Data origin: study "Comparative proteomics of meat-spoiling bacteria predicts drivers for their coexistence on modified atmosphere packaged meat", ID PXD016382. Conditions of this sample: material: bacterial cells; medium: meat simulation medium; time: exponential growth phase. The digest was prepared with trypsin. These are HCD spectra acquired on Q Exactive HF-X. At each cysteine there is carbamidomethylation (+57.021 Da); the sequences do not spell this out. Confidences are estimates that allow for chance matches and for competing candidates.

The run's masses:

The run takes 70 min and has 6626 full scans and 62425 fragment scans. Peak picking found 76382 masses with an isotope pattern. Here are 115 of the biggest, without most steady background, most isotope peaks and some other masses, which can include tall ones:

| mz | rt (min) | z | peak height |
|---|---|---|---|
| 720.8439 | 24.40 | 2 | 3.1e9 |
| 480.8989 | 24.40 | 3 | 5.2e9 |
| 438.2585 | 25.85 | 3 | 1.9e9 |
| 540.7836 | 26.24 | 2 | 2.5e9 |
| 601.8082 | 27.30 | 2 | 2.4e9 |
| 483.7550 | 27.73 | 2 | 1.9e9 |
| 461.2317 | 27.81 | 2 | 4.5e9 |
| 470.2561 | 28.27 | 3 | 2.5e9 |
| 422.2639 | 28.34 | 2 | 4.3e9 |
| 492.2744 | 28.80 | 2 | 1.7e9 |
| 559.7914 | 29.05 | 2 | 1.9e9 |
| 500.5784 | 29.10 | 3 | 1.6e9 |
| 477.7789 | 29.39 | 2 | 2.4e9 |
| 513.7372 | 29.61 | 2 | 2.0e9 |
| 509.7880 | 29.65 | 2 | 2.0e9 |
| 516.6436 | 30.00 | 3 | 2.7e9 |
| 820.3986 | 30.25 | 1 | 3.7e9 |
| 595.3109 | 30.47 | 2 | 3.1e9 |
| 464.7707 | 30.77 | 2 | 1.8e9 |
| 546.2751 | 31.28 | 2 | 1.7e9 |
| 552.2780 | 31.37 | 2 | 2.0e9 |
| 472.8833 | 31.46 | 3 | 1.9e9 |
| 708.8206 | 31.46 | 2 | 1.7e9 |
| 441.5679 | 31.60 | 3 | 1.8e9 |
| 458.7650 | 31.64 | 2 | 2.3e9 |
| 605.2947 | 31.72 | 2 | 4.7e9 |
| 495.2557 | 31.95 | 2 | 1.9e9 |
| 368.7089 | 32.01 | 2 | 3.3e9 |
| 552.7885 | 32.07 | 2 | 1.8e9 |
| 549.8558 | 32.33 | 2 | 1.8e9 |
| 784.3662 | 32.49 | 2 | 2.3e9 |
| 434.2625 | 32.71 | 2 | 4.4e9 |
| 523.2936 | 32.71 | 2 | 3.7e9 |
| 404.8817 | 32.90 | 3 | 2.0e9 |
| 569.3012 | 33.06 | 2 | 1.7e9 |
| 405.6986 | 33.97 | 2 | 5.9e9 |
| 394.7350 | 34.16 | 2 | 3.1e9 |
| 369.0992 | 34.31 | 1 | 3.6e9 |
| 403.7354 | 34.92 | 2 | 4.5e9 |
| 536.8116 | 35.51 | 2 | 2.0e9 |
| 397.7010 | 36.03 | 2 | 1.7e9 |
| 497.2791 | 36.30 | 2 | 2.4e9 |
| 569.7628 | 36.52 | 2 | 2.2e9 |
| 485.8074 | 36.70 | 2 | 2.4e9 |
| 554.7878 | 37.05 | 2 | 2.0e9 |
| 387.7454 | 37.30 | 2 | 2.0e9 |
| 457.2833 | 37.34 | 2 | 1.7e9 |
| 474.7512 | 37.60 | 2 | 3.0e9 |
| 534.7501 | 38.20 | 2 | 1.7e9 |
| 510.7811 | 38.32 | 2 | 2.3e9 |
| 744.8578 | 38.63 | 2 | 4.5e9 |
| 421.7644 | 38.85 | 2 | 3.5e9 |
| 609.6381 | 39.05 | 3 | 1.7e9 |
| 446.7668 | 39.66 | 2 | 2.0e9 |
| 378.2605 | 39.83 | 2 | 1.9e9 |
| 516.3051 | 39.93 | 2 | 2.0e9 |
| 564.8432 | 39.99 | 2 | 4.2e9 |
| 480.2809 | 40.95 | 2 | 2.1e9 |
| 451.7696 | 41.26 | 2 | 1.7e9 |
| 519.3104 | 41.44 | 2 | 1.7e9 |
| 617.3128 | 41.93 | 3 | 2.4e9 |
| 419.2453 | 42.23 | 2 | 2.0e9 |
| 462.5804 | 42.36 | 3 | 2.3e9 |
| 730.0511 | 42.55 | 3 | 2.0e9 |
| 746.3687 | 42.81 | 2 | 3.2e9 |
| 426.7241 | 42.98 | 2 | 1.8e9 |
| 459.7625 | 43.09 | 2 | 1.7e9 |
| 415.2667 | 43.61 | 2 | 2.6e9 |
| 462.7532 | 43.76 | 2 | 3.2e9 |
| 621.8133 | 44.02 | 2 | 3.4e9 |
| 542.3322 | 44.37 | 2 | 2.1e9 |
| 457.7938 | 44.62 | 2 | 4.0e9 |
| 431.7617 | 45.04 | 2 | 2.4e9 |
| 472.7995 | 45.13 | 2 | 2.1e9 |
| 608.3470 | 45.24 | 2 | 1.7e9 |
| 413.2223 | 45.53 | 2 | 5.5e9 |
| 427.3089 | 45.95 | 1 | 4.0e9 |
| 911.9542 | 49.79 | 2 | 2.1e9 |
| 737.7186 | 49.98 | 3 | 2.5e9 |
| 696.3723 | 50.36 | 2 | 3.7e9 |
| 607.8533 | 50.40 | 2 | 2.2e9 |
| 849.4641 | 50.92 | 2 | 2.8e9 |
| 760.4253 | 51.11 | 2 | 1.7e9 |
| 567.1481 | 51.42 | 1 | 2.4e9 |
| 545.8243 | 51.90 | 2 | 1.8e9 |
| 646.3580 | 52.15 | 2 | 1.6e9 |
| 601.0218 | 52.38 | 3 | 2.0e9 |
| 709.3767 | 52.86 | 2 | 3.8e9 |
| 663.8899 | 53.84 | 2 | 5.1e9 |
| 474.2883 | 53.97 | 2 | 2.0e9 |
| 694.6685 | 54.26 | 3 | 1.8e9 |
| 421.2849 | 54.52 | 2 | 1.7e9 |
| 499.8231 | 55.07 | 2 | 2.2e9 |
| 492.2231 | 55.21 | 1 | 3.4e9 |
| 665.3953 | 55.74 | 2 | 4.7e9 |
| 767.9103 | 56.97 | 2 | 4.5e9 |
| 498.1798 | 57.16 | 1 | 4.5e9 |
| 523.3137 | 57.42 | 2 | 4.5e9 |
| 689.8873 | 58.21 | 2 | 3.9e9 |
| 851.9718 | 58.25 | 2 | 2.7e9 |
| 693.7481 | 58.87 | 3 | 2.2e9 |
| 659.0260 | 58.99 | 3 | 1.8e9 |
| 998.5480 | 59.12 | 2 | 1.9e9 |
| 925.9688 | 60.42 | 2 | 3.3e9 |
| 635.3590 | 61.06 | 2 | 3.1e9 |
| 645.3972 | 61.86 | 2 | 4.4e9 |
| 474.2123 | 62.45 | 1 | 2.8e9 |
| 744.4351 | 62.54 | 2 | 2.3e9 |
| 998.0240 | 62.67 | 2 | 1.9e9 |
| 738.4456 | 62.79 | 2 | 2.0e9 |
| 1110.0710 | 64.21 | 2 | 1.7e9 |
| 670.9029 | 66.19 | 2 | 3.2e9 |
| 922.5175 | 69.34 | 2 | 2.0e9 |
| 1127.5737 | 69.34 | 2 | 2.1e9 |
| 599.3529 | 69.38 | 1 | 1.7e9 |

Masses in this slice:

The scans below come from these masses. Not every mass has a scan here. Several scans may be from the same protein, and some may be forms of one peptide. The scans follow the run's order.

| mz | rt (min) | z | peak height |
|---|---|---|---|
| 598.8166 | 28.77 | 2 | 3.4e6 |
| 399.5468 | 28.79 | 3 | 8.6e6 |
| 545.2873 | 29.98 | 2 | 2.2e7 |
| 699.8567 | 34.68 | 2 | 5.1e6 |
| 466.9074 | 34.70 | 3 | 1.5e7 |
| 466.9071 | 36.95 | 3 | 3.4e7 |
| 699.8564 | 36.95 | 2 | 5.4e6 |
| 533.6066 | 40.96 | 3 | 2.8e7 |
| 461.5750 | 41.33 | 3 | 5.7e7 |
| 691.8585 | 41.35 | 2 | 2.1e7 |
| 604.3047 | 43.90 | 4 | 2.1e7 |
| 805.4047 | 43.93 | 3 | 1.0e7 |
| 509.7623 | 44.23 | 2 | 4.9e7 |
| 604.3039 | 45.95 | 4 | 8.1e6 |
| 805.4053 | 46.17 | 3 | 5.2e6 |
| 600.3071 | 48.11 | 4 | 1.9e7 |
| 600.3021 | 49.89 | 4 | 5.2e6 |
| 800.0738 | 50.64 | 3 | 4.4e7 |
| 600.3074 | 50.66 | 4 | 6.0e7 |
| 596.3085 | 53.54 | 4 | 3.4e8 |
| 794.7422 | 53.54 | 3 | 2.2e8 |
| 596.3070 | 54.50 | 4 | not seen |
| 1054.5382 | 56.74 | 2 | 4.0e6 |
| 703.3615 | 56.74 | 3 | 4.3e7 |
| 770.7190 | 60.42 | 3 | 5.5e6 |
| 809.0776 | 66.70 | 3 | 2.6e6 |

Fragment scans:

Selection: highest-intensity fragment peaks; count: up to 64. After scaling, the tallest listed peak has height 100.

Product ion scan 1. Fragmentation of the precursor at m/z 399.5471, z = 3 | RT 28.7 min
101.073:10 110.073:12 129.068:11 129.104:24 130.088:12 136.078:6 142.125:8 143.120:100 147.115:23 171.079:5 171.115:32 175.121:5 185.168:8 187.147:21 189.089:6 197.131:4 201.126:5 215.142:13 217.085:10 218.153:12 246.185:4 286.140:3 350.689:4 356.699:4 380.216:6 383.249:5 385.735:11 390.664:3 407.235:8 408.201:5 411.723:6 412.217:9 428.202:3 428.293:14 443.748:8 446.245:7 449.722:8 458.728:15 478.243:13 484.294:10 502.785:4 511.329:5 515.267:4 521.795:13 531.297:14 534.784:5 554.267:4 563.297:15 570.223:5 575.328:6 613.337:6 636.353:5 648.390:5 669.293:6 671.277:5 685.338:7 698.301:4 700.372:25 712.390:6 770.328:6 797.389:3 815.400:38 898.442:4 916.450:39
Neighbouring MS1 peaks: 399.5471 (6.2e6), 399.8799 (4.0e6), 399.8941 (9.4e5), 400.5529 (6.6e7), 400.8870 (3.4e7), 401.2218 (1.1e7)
Interpretation: AGLDQHM(ox)PLAK
How sure: very high
Alternative assignments: none
From: Aldehyde-alcohol dehydrogenase (adhE, A0AAW9JXB7)
Peaks accounted for: {"147.12": "y1", "218.15": "y2", "428.29": "y4", "575.33": "y5", "712.39": "y6", "356.70": "y6++", "478.24": "y8++", "534.78": "y9++", "563.30": "y10++", "129.07": "b2", "129.10": "y1-H2O", "130.09": "y1-NH3", "201.13": "y2-NH3", "511.33": "y5-CH4SO", "648.39": "y6-CH4SO", "412.22": "y7-NH3++", "446.25": "y8-CH4SO++", "502.79": "y9-CH4SO++", "531.30": "y10-CH4SO++", "101.07": "a2", "110.07": "imm(H)"}

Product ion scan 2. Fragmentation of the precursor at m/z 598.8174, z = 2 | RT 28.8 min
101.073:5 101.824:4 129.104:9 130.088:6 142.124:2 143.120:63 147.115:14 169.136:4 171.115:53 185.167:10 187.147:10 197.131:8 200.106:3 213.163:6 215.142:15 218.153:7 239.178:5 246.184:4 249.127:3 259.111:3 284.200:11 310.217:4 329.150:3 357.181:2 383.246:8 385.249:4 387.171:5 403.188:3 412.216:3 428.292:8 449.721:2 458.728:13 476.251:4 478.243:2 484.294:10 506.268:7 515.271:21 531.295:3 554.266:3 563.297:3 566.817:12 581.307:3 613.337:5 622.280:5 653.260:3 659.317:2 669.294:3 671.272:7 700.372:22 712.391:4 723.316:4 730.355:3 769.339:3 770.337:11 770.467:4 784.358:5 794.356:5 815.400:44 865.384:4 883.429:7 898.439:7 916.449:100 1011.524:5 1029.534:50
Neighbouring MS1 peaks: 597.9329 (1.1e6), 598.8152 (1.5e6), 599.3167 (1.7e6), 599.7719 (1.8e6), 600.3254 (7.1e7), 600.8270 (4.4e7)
The same neutral mass as scan 1, at another charge and at about the same time. Shared peaks include scan 1's y1, y2, y4, y6, y8++ and y10++.
Interpretation: AGLDQHM(ox)PLAK
How sure: high
Alternative assignments: none
From: Aldehyde-alcohol dehydrogenase (adhE, A0AAW9JXB7)
Peaks accounted for: {"147.12": "y1", "218.15": "y2", "428.29": "y4", "712.39": "y6", "478.24": "y8++", "563.30": "y10++", "357.18": "b4", "769.34": "b7", "129.10": "y1-H2O", "130.09": "y1-NH3", "412.22": "y7-NH3++", "531.30": "y10-CH4SO++", "101.07": "a2", "566.82": "precursor-CH4SO++"}

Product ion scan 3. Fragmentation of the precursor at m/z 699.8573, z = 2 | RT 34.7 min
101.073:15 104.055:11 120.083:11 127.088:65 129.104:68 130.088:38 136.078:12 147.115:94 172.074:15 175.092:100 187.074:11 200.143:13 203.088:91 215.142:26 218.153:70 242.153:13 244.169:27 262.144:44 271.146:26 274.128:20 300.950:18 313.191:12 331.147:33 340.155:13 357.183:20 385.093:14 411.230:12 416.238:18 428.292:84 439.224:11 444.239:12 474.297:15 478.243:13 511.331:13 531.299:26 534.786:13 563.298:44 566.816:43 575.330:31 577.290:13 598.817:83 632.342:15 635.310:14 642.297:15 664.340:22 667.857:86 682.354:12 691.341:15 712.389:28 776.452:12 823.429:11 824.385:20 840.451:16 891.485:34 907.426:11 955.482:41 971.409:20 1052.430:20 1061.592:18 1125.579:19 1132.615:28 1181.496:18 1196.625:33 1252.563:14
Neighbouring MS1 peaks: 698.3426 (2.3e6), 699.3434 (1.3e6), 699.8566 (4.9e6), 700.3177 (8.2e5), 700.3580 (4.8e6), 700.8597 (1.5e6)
Against scan 2, the neutral mass is about 202.08 Da heavier. Recurring here: scan 2's y1, y2, y4, y6, y8++ and y10++.
Interpretation: AMAGLDQHM(ox)PLAK
How sure: very high
Alternative assignments: none
From: Aldehyde-alcohol dehydrogenase (adhE, A0AAW9JXB7)
Peaks accounted for: {"147.12": "y1", "218.15": "y2", "428.29": "y4", "575.33": "y5", "712.39": "y6", "840.45": "y7", "955.48": "y8", "478.24": "y8++", "534.79": "y9++", "1125.58": "y10", "563.30": "y10++", "1196.63": "y11", "598.82": "y11++", "664.34": "y12++", "203.09": "b2", "274.13": "b3", "331.15": "b4", "824.39": "b8", "129.10": "y1-H2O", "130.09": "y1-NH3", "200.14": "y2-H2O", "511.33": "y5-CH4SO", "776.45": "y7-CH4SO", "823.43": "y7-NH3", "891.49": "y8-CH4SO", "1061.59": "y10-CH4SO", "531.30": "y10-CH4SO++", "566.82": "y11-CH4SO++", "632.34": "y12-CH4SO++", "907.43": "b9-CH4SO", "175.09": "a2", "667.86": "precursor-CH4SO++", "691.34": "precursor-NH3++", "242.15": "int(AGL)", "357.18": "int(LDQ)", "101.07": "imm(Q)", "104.06": "imm(M)"}

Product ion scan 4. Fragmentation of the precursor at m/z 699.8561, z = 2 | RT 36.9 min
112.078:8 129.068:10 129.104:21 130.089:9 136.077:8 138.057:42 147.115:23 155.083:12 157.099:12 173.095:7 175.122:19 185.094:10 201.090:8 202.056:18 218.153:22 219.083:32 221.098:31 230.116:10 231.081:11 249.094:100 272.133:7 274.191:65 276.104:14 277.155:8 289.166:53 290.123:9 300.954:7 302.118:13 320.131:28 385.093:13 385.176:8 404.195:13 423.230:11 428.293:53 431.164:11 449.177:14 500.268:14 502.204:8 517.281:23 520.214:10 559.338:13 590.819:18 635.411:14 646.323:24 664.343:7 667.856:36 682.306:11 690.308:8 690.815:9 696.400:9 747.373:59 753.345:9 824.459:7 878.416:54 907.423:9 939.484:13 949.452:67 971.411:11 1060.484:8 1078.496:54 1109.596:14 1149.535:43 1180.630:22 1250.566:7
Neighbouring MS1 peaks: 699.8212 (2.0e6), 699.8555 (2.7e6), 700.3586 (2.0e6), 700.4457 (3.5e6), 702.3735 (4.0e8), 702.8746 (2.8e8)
The same precursor as scan 3, but 2 min later. A modification may sit on another residue here, which would move the fragments between the two sites. Recurring here: that scan's y1, y2, y4 and y12++.
Interpretation: AM(ox)AGLDQHMPLAK
How sure: very high
Alternative assignments: none
From: Aldehyde-alcohol dehydrogenase (adhE, A0AAW9JXB7)
Peaks accounted for: {"147.12": "y1", "218.15": "y2", "428.29": "y4", "559.34": "y5", "696.40": "y6", "824.46": "y7", "939.48": "y8", "1109.60": "y10", "1180.63": "y11", "590.82": "y11++", "664.34": "y12++", "219.08": "b2", "290.12": "b3", "129.10": "y1-H2O", "130.09": "y1-NH3", "155.08": "b2-CH4SO", "907.42": "b9-CH4SO", "667.86": "precursor-CH4SO++"}

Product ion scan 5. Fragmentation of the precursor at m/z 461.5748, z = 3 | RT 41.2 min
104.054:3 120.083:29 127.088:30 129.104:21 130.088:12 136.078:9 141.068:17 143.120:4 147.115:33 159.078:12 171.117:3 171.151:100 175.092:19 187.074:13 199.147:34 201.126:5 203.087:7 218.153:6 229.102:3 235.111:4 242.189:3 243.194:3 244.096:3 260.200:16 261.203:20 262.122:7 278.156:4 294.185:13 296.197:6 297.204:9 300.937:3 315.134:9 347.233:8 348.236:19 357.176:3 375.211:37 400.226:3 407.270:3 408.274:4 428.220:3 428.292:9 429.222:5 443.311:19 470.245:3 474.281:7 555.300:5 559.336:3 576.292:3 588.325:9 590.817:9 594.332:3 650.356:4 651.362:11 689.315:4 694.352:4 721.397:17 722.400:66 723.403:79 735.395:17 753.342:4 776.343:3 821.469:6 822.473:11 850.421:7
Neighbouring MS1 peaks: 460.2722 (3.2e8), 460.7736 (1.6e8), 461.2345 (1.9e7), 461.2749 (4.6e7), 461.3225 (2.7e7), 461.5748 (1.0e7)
Relative to scan 4, this peptide measures about 16.00 Da lighter. Shared peaks include that scan's y1, y2, y4, y5 and y11++. Moved by the same mass: scan 4's b2 to 203.09.
Interpretation: AMAGLDQHMPLAK
How sure: high
Alternative assignments: none
From: Aldehyde-alcohol dehydrogenase (adhE, A0AAW9JXB7)
Peaks accounted for: {"147.12": "y1", "218.15": "y2", "428.29": "y4", "559.34": "y5", "470.25": "y8++", "555.30": "y10++", "590.82": "y11++", "203.09": "b2", "129.10": "y1-H2O", "130.09": "y1-NH3", "201.13": "y2-NH3", "175.09": "a2", "104.05": "imm(M)"}

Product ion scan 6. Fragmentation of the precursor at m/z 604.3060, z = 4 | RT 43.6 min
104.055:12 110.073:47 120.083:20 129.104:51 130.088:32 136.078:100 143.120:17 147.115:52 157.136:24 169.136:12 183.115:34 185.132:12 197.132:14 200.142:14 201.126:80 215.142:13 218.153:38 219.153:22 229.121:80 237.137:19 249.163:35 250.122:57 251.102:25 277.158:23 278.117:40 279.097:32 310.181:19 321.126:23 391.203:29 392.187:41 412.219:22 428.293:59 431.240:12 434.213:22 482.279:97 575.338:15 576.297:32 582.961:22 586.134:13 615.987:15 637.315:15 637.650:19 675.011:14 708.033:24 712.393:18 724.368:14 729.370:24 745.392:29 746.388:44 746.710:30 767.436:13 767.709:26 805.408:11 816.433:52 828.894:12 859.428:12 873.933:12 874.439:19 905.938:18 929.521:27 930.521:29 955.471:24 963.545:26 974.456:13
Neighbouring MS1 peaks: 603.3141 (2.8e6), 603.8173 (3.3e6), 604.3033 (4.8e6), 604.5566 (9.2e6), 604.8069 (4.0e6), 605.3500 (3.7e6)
Relative to scan 3, this peptide measures about 1015.49 Da heavier. Shared peaks include that scan's y1, y2, y4, y6 and y8.
Interpretation: IDYIVHQMAM(ox)AGLDQHM(ox)PLAK
How sure: low
Alternative assignments: IDYIVHQM(ox)AMAGLDQHM(ox)PLAK (low)
From: Aldehyde-alcohol dehydrogenase (adhE, A0AAW9JXB7)
Fragments explained for the first candidate: {"147.12": "y1", "218.15": "y2", "428.29": "y4", "712.39": "y6", "955.47": "y8", "905.94": "y16++", "637.32": "y17+++", "675.01": "y18+++", "729.37": "y19+++", "767.71": "y20+++", "229.12": "b2", "392.19": "b3", "129.10": "y1-H2O", "130.09": "y1-NH3", "200.14": "y2-H2O", "412.22": "y7-NH3++", "828.89": "y15-NH3++", "873.93": "y16-CH4SO++", "201.13": "a2", "805.41": "precursor+++", "104.06": "imm(M)", "110.07": "imm(H)", "136.08": "imm(Y)", "637.65": "y17+++ iso1", "874.44": "y16-CH4SO++ iso1"}

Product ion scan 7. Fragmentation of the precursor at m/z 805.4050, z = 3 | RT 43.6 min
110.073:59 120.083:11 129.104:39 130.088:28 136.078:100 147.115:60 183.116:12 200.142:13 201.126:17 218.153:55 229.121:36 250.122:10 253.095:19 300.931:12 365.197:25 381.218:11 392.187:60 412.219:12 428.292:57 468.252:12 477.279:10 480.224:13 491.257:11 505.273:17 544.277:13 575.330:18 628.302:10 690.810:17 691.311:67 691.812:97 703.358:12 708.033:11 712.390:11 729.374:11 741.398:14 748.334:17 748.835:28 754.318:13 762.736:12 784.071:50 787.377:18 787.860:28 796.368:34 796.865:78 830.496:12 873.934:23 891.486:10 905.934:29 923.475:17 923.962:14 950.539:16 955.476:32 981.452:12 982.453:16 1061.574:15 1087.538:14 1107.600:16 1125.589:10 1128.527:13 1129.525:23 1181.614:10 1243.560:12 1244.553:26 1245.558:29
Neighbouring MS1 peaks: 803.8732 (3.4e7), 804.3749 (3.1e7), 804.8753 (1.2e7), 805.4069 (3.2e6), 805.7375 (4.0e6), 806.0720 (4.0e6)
Relative to scan 3, the neutral mass is about 1015.49 Da heavier. The peaks in common include that scan's y1, y2, y4, y5, y6, y8 and y10.
Interpretation: IDYIVHQM(ox)AMAGLDQHM(ox)PLAK
How sure: very high
Alternative assignments: none
From: Aldehyde-alcohol dehydrogenase (adhE, A0AAW9JXB7)
Peaks accounted for: {"147.12": "y1", "218.15": "y2", "428.29": "y4", "575.33": "y5", "712.39": "y6", "955.48": "y8", "1125.59": "y10", "905.93": "y16++", "229.12": "b2", "392.19": "b3", "505.27": "b4", "741.40": "b6", "1087.54": "b9", "544.28": "b9++", "129.10": "y1-H2O", "130.09": "y1-NH3", "200.14": "y2-H2O", "412.22": "y7-NH3++", "873.93": "y16-CH4SO++", "201.13": "a2", "477.28": "a4", "784.07": "precursor-CH4SO+++", "491.26": "int(DYIV)", "110.07": "imm(H)", "136.08": "imm(Y)"}
Probable co-eluting peptide: LNHDFYDYASYAK, 2+, precursor 803.87. Ions: b3 365.20, y3 381.22, y4 468.25, b4 480.22

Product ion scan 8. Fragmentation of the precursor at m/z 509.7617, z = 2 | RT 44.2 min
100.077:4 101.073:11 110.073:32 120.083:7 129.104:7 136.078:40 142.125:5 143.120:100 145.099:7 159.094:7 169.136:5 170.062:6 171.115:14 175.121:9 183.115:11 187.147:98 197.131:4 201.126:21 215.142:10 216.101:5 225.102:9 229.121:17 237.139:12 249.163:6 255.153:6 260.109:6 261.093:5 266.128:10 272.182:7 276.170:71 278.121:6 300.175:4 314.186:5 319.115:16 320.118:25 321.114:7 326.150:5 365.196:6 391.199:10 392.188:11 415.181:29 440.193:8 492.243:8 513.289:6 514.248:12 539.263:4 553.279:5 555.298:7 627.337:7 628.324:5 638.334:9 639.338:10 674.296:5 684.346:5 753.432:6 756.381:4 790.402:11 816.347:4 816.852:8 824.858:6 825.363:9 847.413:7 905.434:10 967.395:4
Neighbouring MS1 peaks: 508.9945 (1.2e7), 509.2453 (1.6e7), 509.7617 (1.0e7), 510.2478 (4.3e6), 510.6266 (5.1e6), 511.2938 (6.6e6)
Interpretation: IDYIVHQM
How sure: very high
Alternative assignments: none
From: Aldehyde-alcohol dehydrogenase (adhE, A0AAW9JXB7)
Peaks accounted for: {"278.12": "y2", "415.18": "y3", "514.25": "y4", "627.34": "y5", "790.40": "y6", "905.43": "y7", "229.12": "b2", "392.19": "b3", "260.11": "y2-H2O", "261.09": "y2-NH3", "201.13": "a2", "365.20": "int(VHQ)", "513.29": "int(YIVH)", "101.07": "imm(Q)", "110.07": "imm(H)", "136.08": "imm(Y)"}

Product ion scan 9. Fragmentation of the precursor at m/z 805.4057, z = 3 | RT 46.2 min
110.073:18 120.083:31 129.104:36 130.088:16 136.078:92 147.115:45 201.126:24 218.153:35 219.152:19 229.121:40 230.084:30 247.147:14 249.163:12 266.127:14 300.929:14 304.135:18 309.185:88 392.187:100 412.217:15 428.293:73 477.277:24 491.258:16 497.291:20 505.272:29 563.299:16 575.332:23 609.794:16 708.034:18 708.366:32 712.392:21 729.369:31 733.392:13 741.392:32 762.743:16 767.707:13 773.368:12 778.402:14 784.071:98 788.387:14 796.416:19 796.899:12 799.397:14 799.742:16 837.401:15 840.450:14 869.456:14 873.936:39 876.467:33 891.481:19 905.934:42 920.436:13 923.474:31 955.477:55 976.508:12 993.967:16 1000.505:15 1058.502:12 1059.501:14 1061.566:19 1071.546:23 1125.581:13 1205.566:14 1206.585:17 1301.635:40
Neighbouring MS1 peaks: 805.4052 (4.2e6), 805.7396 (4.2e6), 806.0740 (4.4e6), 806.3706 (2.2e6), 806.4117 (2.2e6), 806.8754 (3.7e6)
Same precursor as scan 7, but 3 min later. A modification may sit on another residue here, which would move the fragments between the two sites. Recurring here: that scan's y1, y2, y4, y5, y6, y8, y10 and y16++.
Interpretation: IDYIVHQMAM(ox)AGLDQHM(ox)PLAK
How sure: very high
Alternative assignments: none
From: Aldehyde-alcohol dehydrogenase (adhE, A0AAW9JXB7)
Peaks accounted for: {"147.12": "y1", "218.15": "y2", "428.29": "y4", "575.33": "y5", "712.39": "y6", "840.45": "y7", "955.48": "y8", "1125.58": "y10", "563.30": "y10++", "773.37": "y14++", "837.40": "y15++", "905.93": "y16++", "729.37": "y19+++", "767.71": "y20+++", "229.12": "b2", "392.19": "b3", "505.27": "b4", "869.46": "b7", "1000.51": "b8", "1071.55": "b9", "609.79": "b10++", "920.44": "b16++", "993.97": "b17++", "129.10": "y1-H2O", "130.09": "y1-NH3", "412.22": "y7-NH3++", "891.48": "y8-CH4SO", "873.94": "y16-CH4SO++", "201.13": "a2", "477.28": "a4", "784.07": "precursor-CH4SO+++", "799.40": "precursor-H2O+++", "266.13": "int(HQ)", "491.26": "int(DYIV)", "110.07": "imm(H)", "136.08": "imm(Y)"}

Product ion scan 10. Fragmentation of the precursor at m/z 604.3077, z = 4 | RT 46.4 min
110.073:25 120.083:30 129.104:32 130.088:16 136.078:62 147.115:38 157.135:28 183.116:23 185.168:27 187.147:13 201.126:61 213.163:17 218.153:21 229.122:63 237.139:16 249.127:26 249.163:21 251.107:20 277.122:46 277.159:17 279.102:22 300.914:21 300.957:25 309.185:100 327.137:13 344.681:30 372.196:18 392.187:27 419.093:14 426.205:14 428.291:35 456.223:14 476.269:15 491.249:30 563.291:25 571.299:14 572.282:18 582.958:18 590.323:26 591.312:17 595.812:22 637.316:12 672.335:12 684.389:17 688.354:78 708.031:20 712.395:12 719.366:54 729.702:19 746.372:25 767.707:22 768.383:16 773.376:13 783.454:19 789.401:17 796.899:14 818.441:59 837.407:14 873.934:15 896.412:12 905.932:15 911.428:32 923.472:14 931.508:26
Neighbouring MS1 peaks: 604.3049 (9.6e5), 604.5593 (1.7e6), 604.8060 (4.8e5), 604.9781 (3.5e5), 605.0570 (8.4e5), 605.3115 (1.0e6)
Same neutral mass as scan 9, in a different charge state and at about the same time. Shared peaks include scan 9's y1, y2, y4, y6, y14++, y15++, y16++ and y20+++.
Interpretation: IDYIVHQMAM(ox)AGLDQHM(ox)PLAK
How sure: high
Alternative assignments: IDYIVHQM(ox)AMAGLDQHM(ox)PLAK (very low)
From: Aldehyde-alcohol dehydrogenase (adhE, A0AAW9JXB7)
Fragments explained for the first candidate: {"147.12": "y1", "218.15": "y2", "428.29": "y4", "712.40": "y6", "672.34": "y12++", "773.38": "y14++", "837.41": "y15++", "905.93": "y16++", "637.32": "y17+++", "767.71": "y20+++", "229.12": "b2", "392.19": "b3", "129.10": "y1-H2O", "130.09": "y1-NH3", "873.93": "y16-CH4SO++", "911.43": "b16-H2O++", "201.13": "a2", "110.07": "imm(H)", "136.08": "imm(Y)"}

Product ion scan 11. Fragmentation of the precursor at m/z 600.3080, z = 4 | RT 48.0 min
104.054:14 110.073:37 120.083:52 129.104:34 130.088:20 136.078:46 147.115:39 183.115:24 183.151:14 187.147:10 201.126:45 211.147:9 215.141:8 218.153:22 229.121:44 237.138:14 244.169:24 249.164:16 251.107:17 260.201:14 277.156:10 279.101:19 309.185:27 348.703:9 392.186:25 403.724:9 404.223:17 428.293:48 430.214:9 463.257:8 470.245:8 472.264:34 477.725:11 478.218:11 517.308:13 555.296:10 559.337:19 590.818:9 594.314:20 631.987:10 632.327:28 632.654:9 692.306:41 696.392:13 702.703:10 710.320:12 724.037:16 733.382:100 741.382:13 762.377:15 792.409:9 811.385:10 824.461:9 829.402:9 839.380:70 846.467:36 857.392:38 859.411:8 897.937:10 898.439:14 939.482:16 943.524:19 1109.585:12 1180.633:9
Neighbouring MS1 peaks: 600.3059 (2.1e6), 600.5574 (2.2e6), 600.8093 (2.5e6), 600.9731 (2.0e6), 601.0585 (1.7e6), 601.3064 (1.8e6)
Compared with scan 7, this peptide measures about 15.99 Da lighter. The peaks in common include that scan's b2, b3, y1, y2 and y4. Moved by the same mass, divided by the ion's charge: scan 7's y5 to 559.34, y6 to 696.39, y8 to 939.48, y10 to 1109.59, y16++ to 897.94.
Interpretation: IDYIVHQM(ox)AMAGLDQHMPLAK
How sure: low
Alternative assignments: IDYIVHQMAM(ox)AGLDQHMPLAK (low)
From: Aldehyde-alcohol dehydrogenase (adhE, A0AAW9JXB7)
Fragments explained for the first candidate: {"147.12": "y1", "218.15": "y2", "428.29": "y4", "559.34": "y5", "696.39": "y6", "348.70": "y6++", "824.46": "y7", "939.48": "y8", "470.25": "y8++", "1109.59": "y10", "555.30": "y10++", "1180.63": "y11", "590.82": "y11++", "829.40": "y15++", "897.94": "y16++", "631.99": "y17+++", "724.04": "y19+++", "762.38": "y20+++", "229.12": "b2", "392.19": "b3", "129.10": "y1-H2O", "130.09": "y1-NH3", "404.22": "y7-NH3++", "201.13": "a2", "104.05": "imm(M)", "110.07": "imm(H)", "136.08": "imm(Y)", "898.44": "y16++ iso1"}
Probable co-eluting peptide: ESAAHVDFPLTDQELK, 3+, precursor 600.64. Ions: y2 260.20, y4 517.31, b7 710.32, y6 733.38, y7 846.47, b8 857.39, y8 943.52

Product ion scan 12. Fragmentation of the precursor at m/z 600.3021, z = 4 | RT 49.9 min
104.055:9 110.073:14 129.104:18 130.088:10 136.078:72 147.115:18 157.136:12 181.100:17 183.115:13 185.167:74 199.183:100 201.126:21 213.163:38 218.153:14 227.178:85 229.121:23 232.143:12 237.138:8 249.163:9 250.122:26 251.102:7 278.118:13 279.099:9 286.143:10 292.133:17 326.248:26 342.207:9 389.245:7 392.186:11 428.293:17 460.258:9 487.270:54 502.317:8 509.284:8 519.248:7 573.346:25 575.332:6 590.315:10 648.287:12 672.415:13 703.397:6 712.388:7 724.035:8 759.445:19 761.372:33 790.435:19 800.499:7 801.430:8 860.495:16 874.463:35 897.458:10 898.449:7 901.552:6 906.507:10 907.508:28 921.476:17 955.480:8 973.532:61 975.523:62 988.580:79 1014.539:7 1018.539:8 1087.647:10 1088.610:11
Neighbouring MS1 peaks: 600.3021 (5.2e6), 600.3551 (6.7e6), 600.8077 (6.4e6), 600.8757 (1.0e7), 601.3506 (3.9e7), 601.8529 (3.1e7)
Relative to scan 7, this peptide measures about 16.01 Da lighter. The peaks in common include scan 7's b2, b3, y1, y2, y4, y5, y6 and y8.
Interpretation: IDYIVHQMAMAGLDQHM(ox)PLAK
How sure: high
Alternative assignments: none
From: Aldehyde-alcohol dehydrogenase (adhE, A0AAW9JXB7)
Peaks accounted for: {"147.12": "y1", "218.15": "y2", "428.29": "y4", "575.33": "y5", "712.39": "y6", "955.48": "y8", "724.04": "y19+++", "229.12": "b2", "392.19": "b3", "129.10": "y1-H2O", "130.09": "y1-NH3", "201.13": "a2", "104.06": "imm(M)", "110.07": "imm(H)", "136.08": "imm(Y)"}

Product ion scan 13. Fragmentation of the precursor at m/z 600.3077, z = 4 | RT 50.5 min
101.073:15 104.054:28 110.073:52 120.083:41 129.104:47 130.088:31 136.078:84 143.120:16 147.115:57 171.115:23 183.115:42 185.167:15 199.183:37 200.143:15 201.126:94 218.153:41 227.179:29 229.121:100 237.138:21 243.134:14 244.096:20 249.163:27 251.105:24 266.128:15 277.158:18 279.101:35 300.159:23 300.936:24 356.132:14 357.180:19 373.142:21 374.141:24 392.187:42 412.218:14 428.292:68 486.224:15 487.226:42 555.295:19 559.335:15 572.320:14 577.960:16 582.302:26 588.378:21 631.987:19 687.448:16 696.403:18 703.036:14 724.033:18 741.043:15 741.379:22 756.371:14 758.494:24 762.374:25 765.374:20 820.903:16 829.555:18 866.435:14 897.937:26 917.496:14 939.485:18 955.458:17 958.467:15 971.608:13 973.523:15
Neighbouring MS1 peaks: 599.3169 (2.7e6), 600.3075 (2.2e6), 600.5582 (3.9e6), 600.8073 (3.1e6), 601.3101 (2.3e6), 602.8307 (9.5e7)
Same precursor as scan 12. A modification may sit on another residue here, which would move the fragments between the two sites. The peaks in common include that scan's b2, b3, y1, y2, y4 and y19+++.
Interpretation: IDYIVHQMAM(ox)AGLDQHMPLAK
How sure: low
Alternative assignments: IDYIVHQM(ox)AMAGLDQHMPLAK (low)
From: Aldehyde-alcohol dehydrogenase (adhE, A0AAW9JXB7)
Fragments explained for the first candidate: {"147.12": "y1", "218.15": "y2", "428.29": "y4", "559.34": "y5", "939.49": "y8", "555.30": "y10++", "765.37": "y14++", "897.94": "y16++", "631.99": "y17+++", "724.03": "y19+++", "762.37": "y20+++", "229.12": "b2", "392.19": "b3", "129.10": "y1-H2O", "130.09": "y1-NH3", "200.14": "y2-H2O", "582.30": "y11-NH3++", "756.37": "y14-H2O++", "201.13": "a2", "143.12": "int(GL-CO)", "171.12": "int(GL)", "237.14": "int(VH)", "244.10": "int(DQ)", "249.16": "int(YI-CO)", "251.11": "int(DY-CO)", "266.13": "int(HQ)", "277.16": "int(YI)", "279.10": "int(DY)", "357.18": "int(LDQ)", "101.07": "imm(Q)", "104.05": "imm(M)", "110.07": "imm(H)", "136.08": "imm(Y)"}

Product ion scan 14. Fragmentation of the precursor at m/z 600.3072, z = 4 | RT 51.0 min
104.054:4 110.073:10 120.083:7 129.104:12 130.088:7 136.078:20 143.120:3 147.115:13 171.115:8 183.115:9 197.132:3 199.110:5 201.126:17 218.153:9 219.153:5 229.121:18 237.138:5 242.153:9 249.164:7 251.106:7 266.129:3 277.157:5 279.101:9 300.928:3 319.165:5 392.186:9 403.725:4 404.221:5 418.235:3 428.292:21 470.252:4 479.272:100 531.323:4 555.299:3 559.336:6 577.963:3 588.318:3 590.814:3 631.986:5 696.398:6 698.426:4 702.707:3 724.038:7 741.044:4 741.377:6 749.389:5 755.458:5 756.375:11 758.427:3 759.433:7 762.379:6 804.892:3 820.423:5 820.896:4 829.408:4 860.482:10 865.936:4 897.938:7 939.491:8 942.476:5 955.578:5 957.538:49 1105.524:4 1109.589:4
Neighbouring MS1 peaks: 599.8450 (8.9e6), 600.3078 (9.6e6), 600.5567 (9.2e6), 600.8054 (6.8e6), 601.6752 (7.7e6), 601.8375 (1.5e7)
The same precursor as scan 12. A modification may sit on another residue here, which would move the fragments between the two sites. The peaks in common include that scan's b2, b3, y1, y2, y4 and y19+++.
Interpretation: IDYIVHQM(ox)AMAGLDQHMPLAK
How sure: low
Alternative assignments: IDYIVHQMAM(ox)AGLDQHMPLAK (low)
From: Aldehyde-alcohol dehydrogenase (adhE, A0AAW9JXB7)
Fragments explained for the first candidate: {"147.12": "y1", "218.15": "y2", "428.29": "y4", "559.34": "y5", "696.40": "y6", "939.49": "y8", "1109.59": "y10", "555.30": "y10++", "590.81": "y11++", "829.41": "y15++", "897.94": "y16++", "631.99": "y17+++", "724.04": "y19+++", "762.38": "y20+++", "229.12": "b2", "392.19": "b3", "129.10": "y1-H2O", "130.09": "y1-NH3", "404.22": "y7-NH3++", "756.38": "y14-H2O++", "820.90": "y15-NH3++", "865.94": "y16-CH4SO++", "201.13": "a2", "104.05": "imm(M)", "110.07": "imm(H)", "136.08": "imm(Y)"}
Probable co-eluting peptide: AGIPTDILVGDK, 2+, precursor 599.85. Ions: b3 242.15, y3 319.17, y4 418.24, y5 531.32, y7 759.43, y8 860.48, y9 957.54

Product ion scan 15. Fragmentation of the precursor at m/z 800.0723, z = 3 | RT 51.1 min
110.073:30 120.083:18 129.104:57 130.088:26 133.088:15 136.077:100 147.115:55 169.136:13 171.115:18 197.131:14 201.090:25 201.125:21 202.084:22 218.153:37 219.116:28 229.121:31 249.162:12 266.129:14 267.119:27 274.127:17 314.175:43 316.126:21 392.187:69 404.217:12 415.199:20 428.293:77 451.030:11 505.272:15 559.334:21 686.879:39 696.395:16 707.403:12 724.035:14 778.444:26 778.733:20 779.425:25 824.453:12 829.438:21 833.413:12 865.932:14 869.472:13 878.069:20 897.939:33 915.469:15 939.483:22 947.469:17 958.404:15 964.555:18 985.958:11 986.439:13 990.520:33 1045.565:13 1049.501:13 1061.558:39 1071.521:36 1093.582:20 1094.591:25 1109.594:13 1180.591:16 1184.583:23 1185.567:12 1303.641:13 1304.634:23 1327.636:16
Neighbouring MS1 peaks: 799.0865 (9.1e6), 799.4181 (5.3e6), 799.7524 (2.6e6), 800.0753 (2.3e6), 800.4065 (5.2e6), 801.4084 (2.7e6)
Same neutral mass as scan 12, at another charge. A modification may sit on another residue here, which would move the fragments between the two sites. Recurring here: that scan's b2, b3, y1, y2, y4 and y19+++.
Interpretation: IDYIVHQMAM(ox)AGLDQHMPLAK
How sure: moderate
Alternative assignments: IDYIVHQM(ox)AMAGLDQHMPLAK (very low)
From: Aldehyde-alcohol dehydrogenase (adhE, A0AAW9JXB7)
Fragments explained for the first candidate: {"147.12": "y1", "218.15": "y2", "428.29": "y4", "559.33": "y5", "696.40": "y6", "824.45": "y7", "939.48": "y8", "1109.59": "y10", "897.94": "y16++", "947.47": "y17++", "724.04": "y19+++", "229.12": "b2", "392.19": "b3", "505.27": "b4", "869.47": "b7", "985.96": "b17++", "129.10": "y1-H2O", "130.09": "y1-NH3", "404.22": "y7-NH3++", "865.93": "y16-CH4SO++", "915.47": "y17-CH4SO++", "201.13": "a2", "778.73": "precursor-CH4SO+++", "171.12": "int(GL)", "266.13": "int(HQ)", "110.07": "imm(H)", "136.08": "imm(Y)"}

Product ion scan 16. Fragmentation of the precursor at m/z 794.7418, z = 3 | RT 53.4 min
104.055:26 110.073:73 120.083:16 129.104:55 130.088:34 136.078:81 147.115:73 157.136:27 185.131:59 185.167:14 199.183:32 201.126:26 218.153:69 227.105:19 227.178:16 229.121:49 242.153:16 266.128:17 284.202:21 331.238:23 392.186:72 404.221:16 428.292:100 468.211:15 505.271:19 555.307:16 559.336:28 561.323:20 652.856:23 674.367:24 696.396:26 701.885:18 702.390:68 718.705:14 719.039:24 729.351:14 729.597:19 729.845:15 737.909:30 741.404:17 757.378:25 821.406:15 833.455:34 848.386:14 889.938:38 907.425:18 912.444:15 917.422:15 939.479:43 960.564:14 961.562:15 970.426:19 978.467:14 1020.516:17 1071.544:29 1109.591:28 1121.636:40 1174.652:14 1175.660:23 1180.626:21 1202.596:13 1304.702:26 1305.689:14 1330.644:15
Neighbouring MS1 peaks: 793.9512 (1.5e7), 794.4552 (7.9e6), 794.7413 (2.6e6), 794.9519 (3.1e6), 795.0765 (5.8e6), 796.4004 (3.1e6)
Relative to scan 12, the neutral mass is about 15.98 Da lighter. Shared peaks include scan 12's b2, b3, y1, y2 and y4. Moved by the same mass, divided by the ion's charge: that scan's y6 to 696.40, y19+++ to 718.71.
Interpretation: IDYIVHQMAMAGLDQHMPLAK
How sure: very high
Alternative assignments: none
From: Aldehyde-alcohol dehydrogenase (adhE, A0AAW9JXB7)
Peaks accounted for: {"147.12": "y1", "218.15": "y2", "331.24": "y3", "428.29": "y4", "559.34": "y5", "696.40": "y6", "939.48": "y8", "1109.59": "y10", "1180.63": "y11", "757.38": "y14++", "821.41": "y15++", "889.94": "y16++", "718.71": "y19+++", "229.12": "b2", "392.19": "b3", "505.27": "b4", "741.40": "b6", "1071.54": "b9", "1330.64": "b12", "912.44": "b16++", "129.10": "y1-H2O", "130.09": "y1-NH3", "404.22": "y7-NH3++", "201.13": "a2", "157.14": "int(LA-CO)", "185.13": "int(LA)", "242.15": "int(AGL)", "266.13": "int(HQ)", "468.21": "int(HQMA)", "104.06": "imm(M)", "110.07": "imm(H)", "136.08": "imm(Y)", "719.04": "y19+++ iso1"}

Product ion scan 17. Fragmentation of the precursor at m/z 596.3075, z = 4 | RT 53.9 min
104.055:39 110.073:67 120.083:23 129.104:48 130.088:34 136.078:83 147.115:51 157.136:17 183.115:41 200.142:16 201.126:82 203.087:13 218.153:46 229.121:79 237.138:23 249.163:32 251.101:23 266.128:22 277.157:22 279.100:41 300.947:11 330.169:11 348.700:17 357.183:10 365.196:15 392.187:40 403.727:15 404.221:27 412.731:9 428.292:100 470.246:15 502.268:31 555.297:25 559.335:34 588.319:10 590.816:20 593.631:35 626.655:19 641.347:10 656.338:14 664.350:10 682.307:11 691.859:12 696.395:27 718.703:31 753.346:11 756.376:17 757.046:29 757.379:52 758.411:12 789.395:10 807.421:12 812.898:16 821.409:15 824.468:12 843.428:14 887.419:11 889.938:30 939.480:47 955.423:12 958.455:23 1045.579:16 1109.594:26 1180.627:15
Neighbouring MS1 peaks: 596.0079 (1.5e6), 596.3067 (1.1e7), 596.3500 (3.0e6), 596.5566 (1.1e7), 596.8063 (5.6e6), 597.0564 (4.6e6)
Same neutral mass as scan 16, in a different charge state and at about the same time. The peaks in common include scan 16's y6, y8, y10, y11, y14++, y15++, y16++ and y19+++.
Interpretation: IDYIVHQMAMAGLDQHMPLAK
How sure: very high
Alternative assignments: none
From: Aldehyde-alcohol dehydrogenase (adhE, A0AAW9JXB7)
Peaks accounted for: {"147.12": "y1", "218.15": "y2", "428.29": "y4", "559.34": "y5", "696.40": "y6", "348.70": "y6++", "412.73": "y7++", "939.48": "y8", "470.25": "y8++", "1109.59": "y10", "555.30": "y10++", "1180.63": "y11", "590.82": "y11++", "656.34": "y12++", "691.86": "y13++", "757.38": "y14++", "821.41": "y15++", "889.94": "y16++", "593.63": "y16+++", "626.66": "y17+++", "664.35": "y18+++", "718.70": "y19+++", "757.05": "y20+++", "229.12": "b2", "392.19": "b3", "129.10": "y1-H2O", "130.09": "y1-NH3", "200.14": "y2-H2O", "807.42": "y7-NH3", "404.22": "y7-NH3++", "812.90": "y15-NH3++", "201.13": "a2", "203.09": "int(MA)", "237.14": "int(VH)", "249.16": "int(YI-CO)", "266.13": "int(HQ)", "277.16": "int(YI)", "279.10": "int(DY)", "357.18": "int(LDQ)", "365.20": "int(VHQ)", "104.06": "imm(M)", "110.07": "imm(H)", "136.08": "imm(Y)"}

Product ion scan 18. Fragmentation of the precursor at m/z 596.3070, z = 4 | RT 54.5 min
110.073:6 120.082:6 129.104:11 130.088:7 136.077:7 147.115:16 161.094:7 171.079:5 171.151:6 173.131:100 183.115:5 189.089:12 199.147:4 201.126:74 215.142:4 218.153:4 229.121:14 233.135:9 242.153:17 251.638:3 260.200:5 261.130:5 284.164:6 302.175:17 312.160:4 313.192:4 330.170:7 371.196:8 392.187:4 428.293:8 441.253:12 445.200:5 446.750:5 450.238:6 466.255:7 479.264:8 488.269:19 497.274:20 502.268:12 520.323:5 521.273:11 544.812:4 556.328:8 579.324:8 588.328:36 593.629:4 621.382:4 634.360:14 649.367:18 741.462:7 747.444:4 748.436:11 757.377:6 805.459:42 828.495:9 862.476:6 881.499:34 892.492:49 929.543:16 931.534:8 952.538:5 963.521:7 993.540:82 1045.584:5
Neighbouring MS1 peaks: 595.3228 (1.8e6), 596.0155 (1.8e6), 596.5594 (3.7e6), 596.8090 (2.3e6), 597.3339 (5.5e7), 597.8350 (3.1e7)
Same precursor as scan 17. Shared peaks include that scan's b2, b3, y1, y2, y4, y14++ and y16+++.
Interpretation: IDYIVHQMAMAGLDQHMPLAK
How sure: high
Alternative assignments: none
From: Aldehyde-alcohol dehydrogenase (adhE, A0AAW9JXB7)
Peaks accounted for: {"147.12": "y1", "218.15": "y2", "428.29": "y4", "757.38": "y14++", "593.63": "y16+++", "229.12": "b2", "392.19": "b3", "129.10": "y1-H2O", "130.09": "y1-NH3", "201.13": "a2", "110.07": "imm(H)", "136.08": "imm(Y)"}
Probable co-eluting peptide: DLTDILASSTR, 2+, precursor 596.32. Ions: b3 330.17, b4 445.20, y4 450.24, y5 521.27, y6 634.36, y7 747.44, y8 862.48, y9 963.52

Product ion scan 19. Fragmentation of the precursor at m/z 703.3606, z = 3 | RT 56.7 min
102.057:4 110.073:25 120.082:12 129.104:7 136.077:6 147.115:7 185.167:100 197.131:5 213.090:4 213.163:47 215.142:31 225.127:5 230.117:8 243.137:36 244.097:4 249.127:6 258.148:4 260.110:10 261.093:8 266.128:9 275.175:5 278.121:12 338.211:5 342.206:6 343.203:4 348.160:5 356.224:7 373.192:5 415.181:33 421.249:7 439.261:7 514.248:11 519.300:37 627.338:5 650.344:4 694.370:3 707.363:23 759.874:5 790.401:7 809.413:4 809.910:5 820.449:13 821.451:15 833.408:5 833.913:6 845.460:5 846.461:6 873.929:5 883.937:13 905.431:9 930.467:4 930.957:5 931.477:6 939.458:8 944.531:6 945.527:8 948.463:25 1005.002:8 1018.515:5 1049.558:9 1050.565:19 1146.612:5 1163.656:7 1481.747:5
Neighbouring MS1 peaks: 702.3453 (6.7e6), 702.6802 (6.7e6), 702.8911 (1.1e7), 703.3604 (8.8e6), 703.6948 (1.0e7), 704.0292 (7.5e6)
Against scan 8, this peptide measures about 1089.55 Da heavier. Shared peaks include that scan's y2, y3, y4, y5, y6 and y7. Moved by the same mass: that scan's b3 to 1481.75 (b12 here).
Interpretation: VLETFDQEKIDYIVHQM
How sure: very high
Alternative assignments: none
From: Aldehyde-alcohol dehydrogenase (adhE, A0AAW9JXB7)
Peaks accounted for: {"278.12": "y2", "415.18": "y3", "514.25": "y4", "627.34": "y5", "790.40": "y6", "905.43": "y7", "1018.52": "y8", "1146.61": "y9", "759.87": "y12++", "883.94": "y14++", "948.46": "y15++", "1005.00": "y16++", "213.16": "b2", "342.21": "b3", "833.41": "b7", "1481.75": "b12", "260.11": "y2-H2O", "261.09": "y2-NH3", "939.46": "y15-H2O++", "185.17": "a2", "215.14": "int(LE-CO)", "225.13": "int(LE-H2O)", "243.14": "int(LE)", "244.10": "int(DQ)", "249.13": "int(TF)", "258.15": "int(EK)", "266.13": "int(HQ)", "102.06": "imm(E)", "110.07": "imm(H)", "120.08": "imm(F)", "136.08": "imm(Y)"}

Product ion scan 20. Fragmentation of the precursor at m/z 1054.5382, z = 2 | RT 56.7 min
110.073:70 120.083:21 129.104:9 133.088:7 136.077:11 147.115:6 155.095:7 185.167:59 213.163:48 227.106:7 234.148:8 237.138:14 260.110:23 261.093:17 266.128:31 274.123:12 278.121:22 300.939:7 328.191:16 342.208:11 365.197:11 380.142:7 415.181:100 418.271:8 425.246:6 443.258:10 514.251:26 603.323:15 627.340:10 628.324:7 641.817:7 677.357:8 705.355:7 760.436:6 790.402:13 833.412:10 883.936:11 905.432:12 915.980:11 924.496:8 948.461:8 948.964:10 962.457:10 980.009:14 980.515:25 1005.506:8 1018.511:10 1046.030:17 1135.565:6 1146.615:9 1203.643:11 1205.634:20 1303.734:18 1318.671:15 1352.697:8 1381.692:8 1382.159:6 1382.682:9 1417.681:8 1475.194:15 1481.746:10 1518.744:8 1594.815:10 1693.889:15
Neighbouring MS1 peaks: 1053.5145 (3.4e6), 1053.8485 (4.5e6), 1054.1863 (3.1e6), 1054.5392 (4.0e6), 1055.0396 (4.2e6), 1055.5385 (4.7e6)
The same neutral mass as scan 19, at another charge and at about the same time. The peaks in common include that scan's y4, y5, y6, y7, y8, y9, y14++ and y15++.
Interpretation: VLETFDQEKIDYIVHQM
How sure: very high
Alternative assignments: none
From: Aldehyde-alcohol dehydrogenase (adhE, A0AAW9JXB7)
Peaks accounted for: {"278.12": "y2", "415.18": "y3", "514.25": "y4", "627.34": "y5", "790.40": "y6", "905.43": "y7", "1018.51": "y8", "1146.62": "y9", "1518.74": "y12", "883.94": "y14++", "948.46": "y15++", "213.16": "b2", "342.21": "b3", "443.26": "b4", "705.36": "b6", "833.41": "b7", "962.46": "b8", "1203.64": "b10", "1318.67": "b11", "1481.75": "b12", "1594.82": "b13", "1693.89": "b14", "915.98": "b15++", "980.01": "b16++", "260.11": "y2-H2O", "261.09": "y2-NH3", "425.25": "b4-H2O", "185.17": "a2", "677.36": "a6", "1046.03": "precursor-NH3++", "237.14": "int(VH)", "266.13": "int(HQ)", "365.20": "int(VHQ)", "110.07": "imm(H)", "120.08": "imm(F)", "136.08": "imm(Y)", "948.96": "y15++ iso1", "980.52": "b16++ iso1"}

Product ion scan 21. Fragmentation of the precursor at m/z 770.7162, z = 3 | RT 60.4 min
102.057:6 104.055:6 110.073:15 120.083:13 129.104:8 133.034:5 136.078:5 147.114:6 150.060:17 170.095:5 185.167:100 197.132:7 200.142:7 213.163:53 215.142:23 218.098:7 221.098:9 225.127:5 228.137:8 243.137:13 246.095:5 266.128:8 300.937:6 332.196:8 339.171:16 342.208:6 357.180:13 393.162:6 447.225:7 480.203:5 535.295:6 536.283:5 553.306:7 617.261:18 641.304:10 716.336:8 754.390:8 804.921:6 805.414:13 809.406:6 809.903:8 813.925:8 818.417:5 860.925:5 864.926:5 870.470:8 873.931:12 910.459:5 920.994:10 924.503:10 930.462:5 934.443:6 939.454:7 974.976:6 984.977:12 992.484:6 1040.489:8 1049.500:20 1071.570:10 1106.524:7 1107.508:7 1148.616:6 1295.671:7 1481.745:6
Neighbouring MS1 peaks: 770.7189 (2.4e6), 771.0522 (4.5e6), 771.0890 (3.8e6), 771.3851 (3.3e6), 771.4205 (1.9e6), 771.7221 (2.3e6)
Compared with scan 20, the neutral mass is about 202.06 Da heavier. Recurring here: that scan's b2, b3 and b12. Moved by the same mass, divided by the ion's charge: that scan's y3 to 617.26 (y5 here), y6 to 992.48 (y8 here), y7 to 1107.51 (y9 here), y14++ to 984.98 (y16++ here), y15++ to 1049.50 (y17++ here).
Interpretation: VLETFDQEKIDYIVHQMAM
How sure: very high
Alternative assignments: none
From: Aldehyde-alcohol dehydrogenase (adhE, A0AAW9JXB7)
Peaks accounted for: {"150.06": "y1", "221.10": "y2", "480.20": "y4", "617.26": "y5", "716.34": "y6", "992.48": "y8", "1107.51": "y9", "860.93": "y14++", "934.44": "y15++", "984.98": "y16++", "1049.50": "y17++", "213.16": "b2", "342.21": "b3", "1481.75": "b12", "1040.49": "y17-H2O++", "185.17": "a2", "215.14": "int(LE-CO)", "225.13": "int(LE-H2O)", "243.14": "int(LE)", "266.13": "int(HQ)", "102.06": "imm(E)", "104.06": "imm(M)", "110.07": "imm(H)", "120.08": "imm(F)", "136.08": "imm(Y)"}

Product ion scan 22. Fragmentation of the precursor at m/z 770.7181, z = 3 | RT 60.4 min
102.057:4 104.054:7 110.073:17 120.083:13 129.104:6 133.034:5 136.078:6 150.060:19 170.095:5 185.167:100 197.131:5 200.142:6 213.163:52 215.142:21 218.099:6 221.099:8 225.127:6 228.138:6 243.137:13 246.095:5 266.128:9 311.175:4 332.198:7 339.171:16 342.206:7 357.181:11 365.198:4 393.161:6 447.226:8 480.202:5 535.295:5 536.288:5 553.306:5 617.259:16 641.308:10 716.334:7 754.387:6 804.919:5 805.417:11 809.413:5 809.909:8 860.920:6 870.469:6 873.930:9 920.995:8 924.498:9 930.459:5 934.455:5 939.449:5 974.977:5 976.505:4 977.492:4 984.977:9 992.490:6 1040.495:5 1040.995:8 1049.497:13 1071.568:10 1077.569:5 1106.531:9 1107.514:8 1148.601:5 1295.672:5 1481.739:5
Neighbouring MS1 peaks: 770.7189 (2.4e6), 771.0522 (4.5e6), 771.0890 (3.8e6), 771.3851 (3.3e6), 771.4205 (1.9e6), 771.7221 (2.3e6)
Same precursor as scan 21 and at about the same time. Shared peaks include scan 21's y5, y6, y8, y9, y14++, y15++, y16++ and y17++.
Interpretation: VLETFDQEKIDYIVHQMAM
How sure: very high
Alternative assignments: none
From: Aldehyde-alcohol dehydrogenase (adhE, A0AAW9JXB7)
Peaks accounted for: {"150.06": "y1", "221.10": "y2", "480.20": "y4", "617.26": "y5", "716.33": "y6", "992.49": "y8", "1107.51": "y9", "860.92": "y14++", "934.46": "y15++", "984.98": "y16++", "1049.50": "y17++", "213.16": "b2", "342.21": "b3", "1481.74": "b12", "1040.50": "y17-H2O++", "1041.00": "y17-NH3++", "185.17": "a2", "215.14": "int(LE-CO)", "225.13": "int(LE-H2O)", "243.14": "int(LE)", "266.13": "int(HQ)", "365.20": "int(VHQ)", "102.06": "imm(E)", "104.05": "imm(M)", "110.07": "imm(H)", "120.08": "imm(F)", "136.08": "imm(Y)"}

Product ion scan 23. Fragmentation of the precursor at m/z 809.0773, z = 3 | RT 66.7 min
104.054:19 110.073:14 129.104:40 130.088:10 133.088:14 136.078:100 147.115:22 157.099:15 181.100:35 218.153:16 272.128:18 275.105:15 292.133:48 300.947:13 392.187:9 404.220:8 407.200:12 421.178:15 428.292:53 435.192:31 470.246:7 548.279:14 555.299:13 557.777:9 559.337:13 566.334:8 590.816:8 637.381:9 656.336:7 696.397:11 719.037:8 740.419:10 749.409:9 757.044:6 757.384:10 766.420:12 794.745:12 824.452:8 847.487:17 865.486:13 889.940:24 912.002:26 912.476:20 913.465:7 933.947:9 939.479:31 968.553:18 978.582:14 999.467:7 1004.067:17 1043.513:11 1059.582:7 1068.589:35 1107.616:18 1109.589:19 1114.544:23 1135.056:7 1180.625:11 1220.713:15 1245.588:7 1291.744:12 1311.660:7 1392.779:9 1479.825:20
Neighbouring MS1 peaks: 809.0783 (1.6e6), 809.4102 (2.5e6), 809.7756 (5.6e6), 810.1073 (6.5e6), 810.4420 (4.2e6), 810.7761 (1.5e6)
Compared with scan 16, the neutral mass is about 43.01 Da heavier. Recurring here: that scan's y4, y5, y6, y8, y10, y11, y14++ and y16++. Shifted by that mass, divided by the ion's charge: that scan's b2 to 272.13, b3 to 435.19, b4 to 548.28, b9 to 1114.54, b16++ to 933.95.
Interpretation: (carb)-IDYIVHQMAMAGLDQHMPLAK
How sure: moderate
Alternative assignments: none
From: Aldehyde-alcohol dehydrogenase (adhE, A0AAW9JXB7), if the peptide is right
Peaks accounted for: {"147.12": "y1", "218.15": "y2", "428.29": "y4", "559.34": "y5", "696.40": "y6", "824.45": "y7", "939.48": "y8", "470.25": "y8++", "1109.59": "y10", "555.30": "y10++", "1180.63": "y11", "590.82": "y11++", "1311.66": "y12", "656.34": "y12++", "757.38": "y14++", "889.94": "y16++", "1135.06": "y20++", "757.04": "y20+++", "157.10": "b1", "272.13": "b2", "435.19": "b3", "548.28": "b4", "912.48": "b7", "1043.51": "b8", "1114.54": "b9", "557.78": "b9++", "1245.59": "b10", "933.95": "b16++", "999.47": "b17++", "130.09": "y1-NH3", "404.22": "y7-NH3++", "129.10": "a1", "407.20": "a3", "392.19": "int(DYI)", "104.05": "imm(M)", "110.07": "imm(H)", "136.08": "imm(Y)"}

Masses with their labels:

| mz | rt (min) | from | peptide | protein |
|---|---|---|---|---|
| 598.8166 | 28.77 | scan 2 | AGLDQHM(ox)PLAK | adhE |
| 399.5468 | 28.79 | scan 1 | AGLDQHM(ox)PLAK | adhE |
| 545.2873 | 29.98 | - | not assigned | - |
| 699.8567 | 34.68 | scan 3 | AMAGLDQHM(ox)PLAK | adhE |
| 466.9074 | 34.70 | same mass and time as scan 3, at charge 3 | AMAGLDQHM(ox)PLAK | adhE |
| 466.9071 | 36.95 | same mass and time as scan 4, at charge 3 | AM(ox)AGLDQHMPLAK | adhE |
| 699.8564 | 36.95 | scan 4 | AM(ox)AGLDQHMPLAK | adhE |
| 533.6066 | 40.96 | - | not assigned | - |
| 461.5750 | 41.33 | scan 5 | AMAGLDQHMPLAK | adhE |
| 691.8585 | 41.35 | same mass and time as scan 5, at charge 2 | AMAGLDQHMPLAK | adhE |
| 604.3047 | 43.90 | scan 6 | IDYIVHQMAM(ox)AGLDQHM(ox)PLAK (site uncertain) | adhE |
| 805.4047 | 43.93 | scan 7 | IDYIVHQM(ox)AMAGLDQHM(ox)PLAK | adhE |
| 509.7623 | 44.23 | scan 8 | IDYIVHQM | adhE |
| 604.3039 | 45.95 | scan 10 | IDYIVHQMAM(ox)AGLDQHM(ox)PLAK (site uncertain) | adhE |
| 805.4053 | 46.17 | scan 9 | IDYIVHQMAM(ox)AGLDQHM(ox)PLAK | adhE |
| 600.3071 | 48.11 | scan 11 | IDYIVHQM(ox)AMAGLDQHMPLAK (site uncertain) | adhE |
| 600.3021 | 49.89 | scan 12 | IDYIVHQMAMAGLDQHM(ox)PLAK | adhE |
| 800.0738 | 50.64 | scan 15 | IDYIVHQMAM(ox)AGLDQHMPLAK (site uncertain) | adhE |
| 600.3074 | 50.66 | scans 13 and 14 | IDYIVHQMAM(ox)AGLDQHMPLAK (site uncertain) | adhE |
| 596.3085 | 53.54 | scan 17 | IDYIVHQMAMAGLDQHMPLAK | adhE |
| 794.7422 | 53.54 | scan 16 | IDYIVHQMAMAGLDQHMPLAK | adhE |
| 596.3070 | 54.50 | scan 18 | IDYIVHQMAMAGLDQHMPLAK | adhE |
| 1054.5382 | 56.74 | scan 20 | VLETFDQEKIDYIVHQM | adhE |
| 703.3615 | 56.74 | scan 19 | VLETFDQEKIDYIVHQM | adhE |
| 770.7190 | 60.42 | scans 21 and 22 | VLETFDQEKIDYIVHQMAM | adhE |
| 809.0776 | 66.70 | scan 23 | (carb)-IDYIVHQMAMAGLDQHMPLAK (uncertain) | adhE, if the peptide is right |

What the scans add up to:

- Scans 1, 2, 3, 4, 5, 6, 7, 8, 9, 10, 11, 12, 13, 14, 15, 16, 17, 18, 19, 20, 21 and 22: 6 peptides of Aldehyde-alcohol dehydrogenase (adhE, A0AAW9JXB7). These scans cover residues 35-64 of its 869 residues. Scan 23 may belong here too.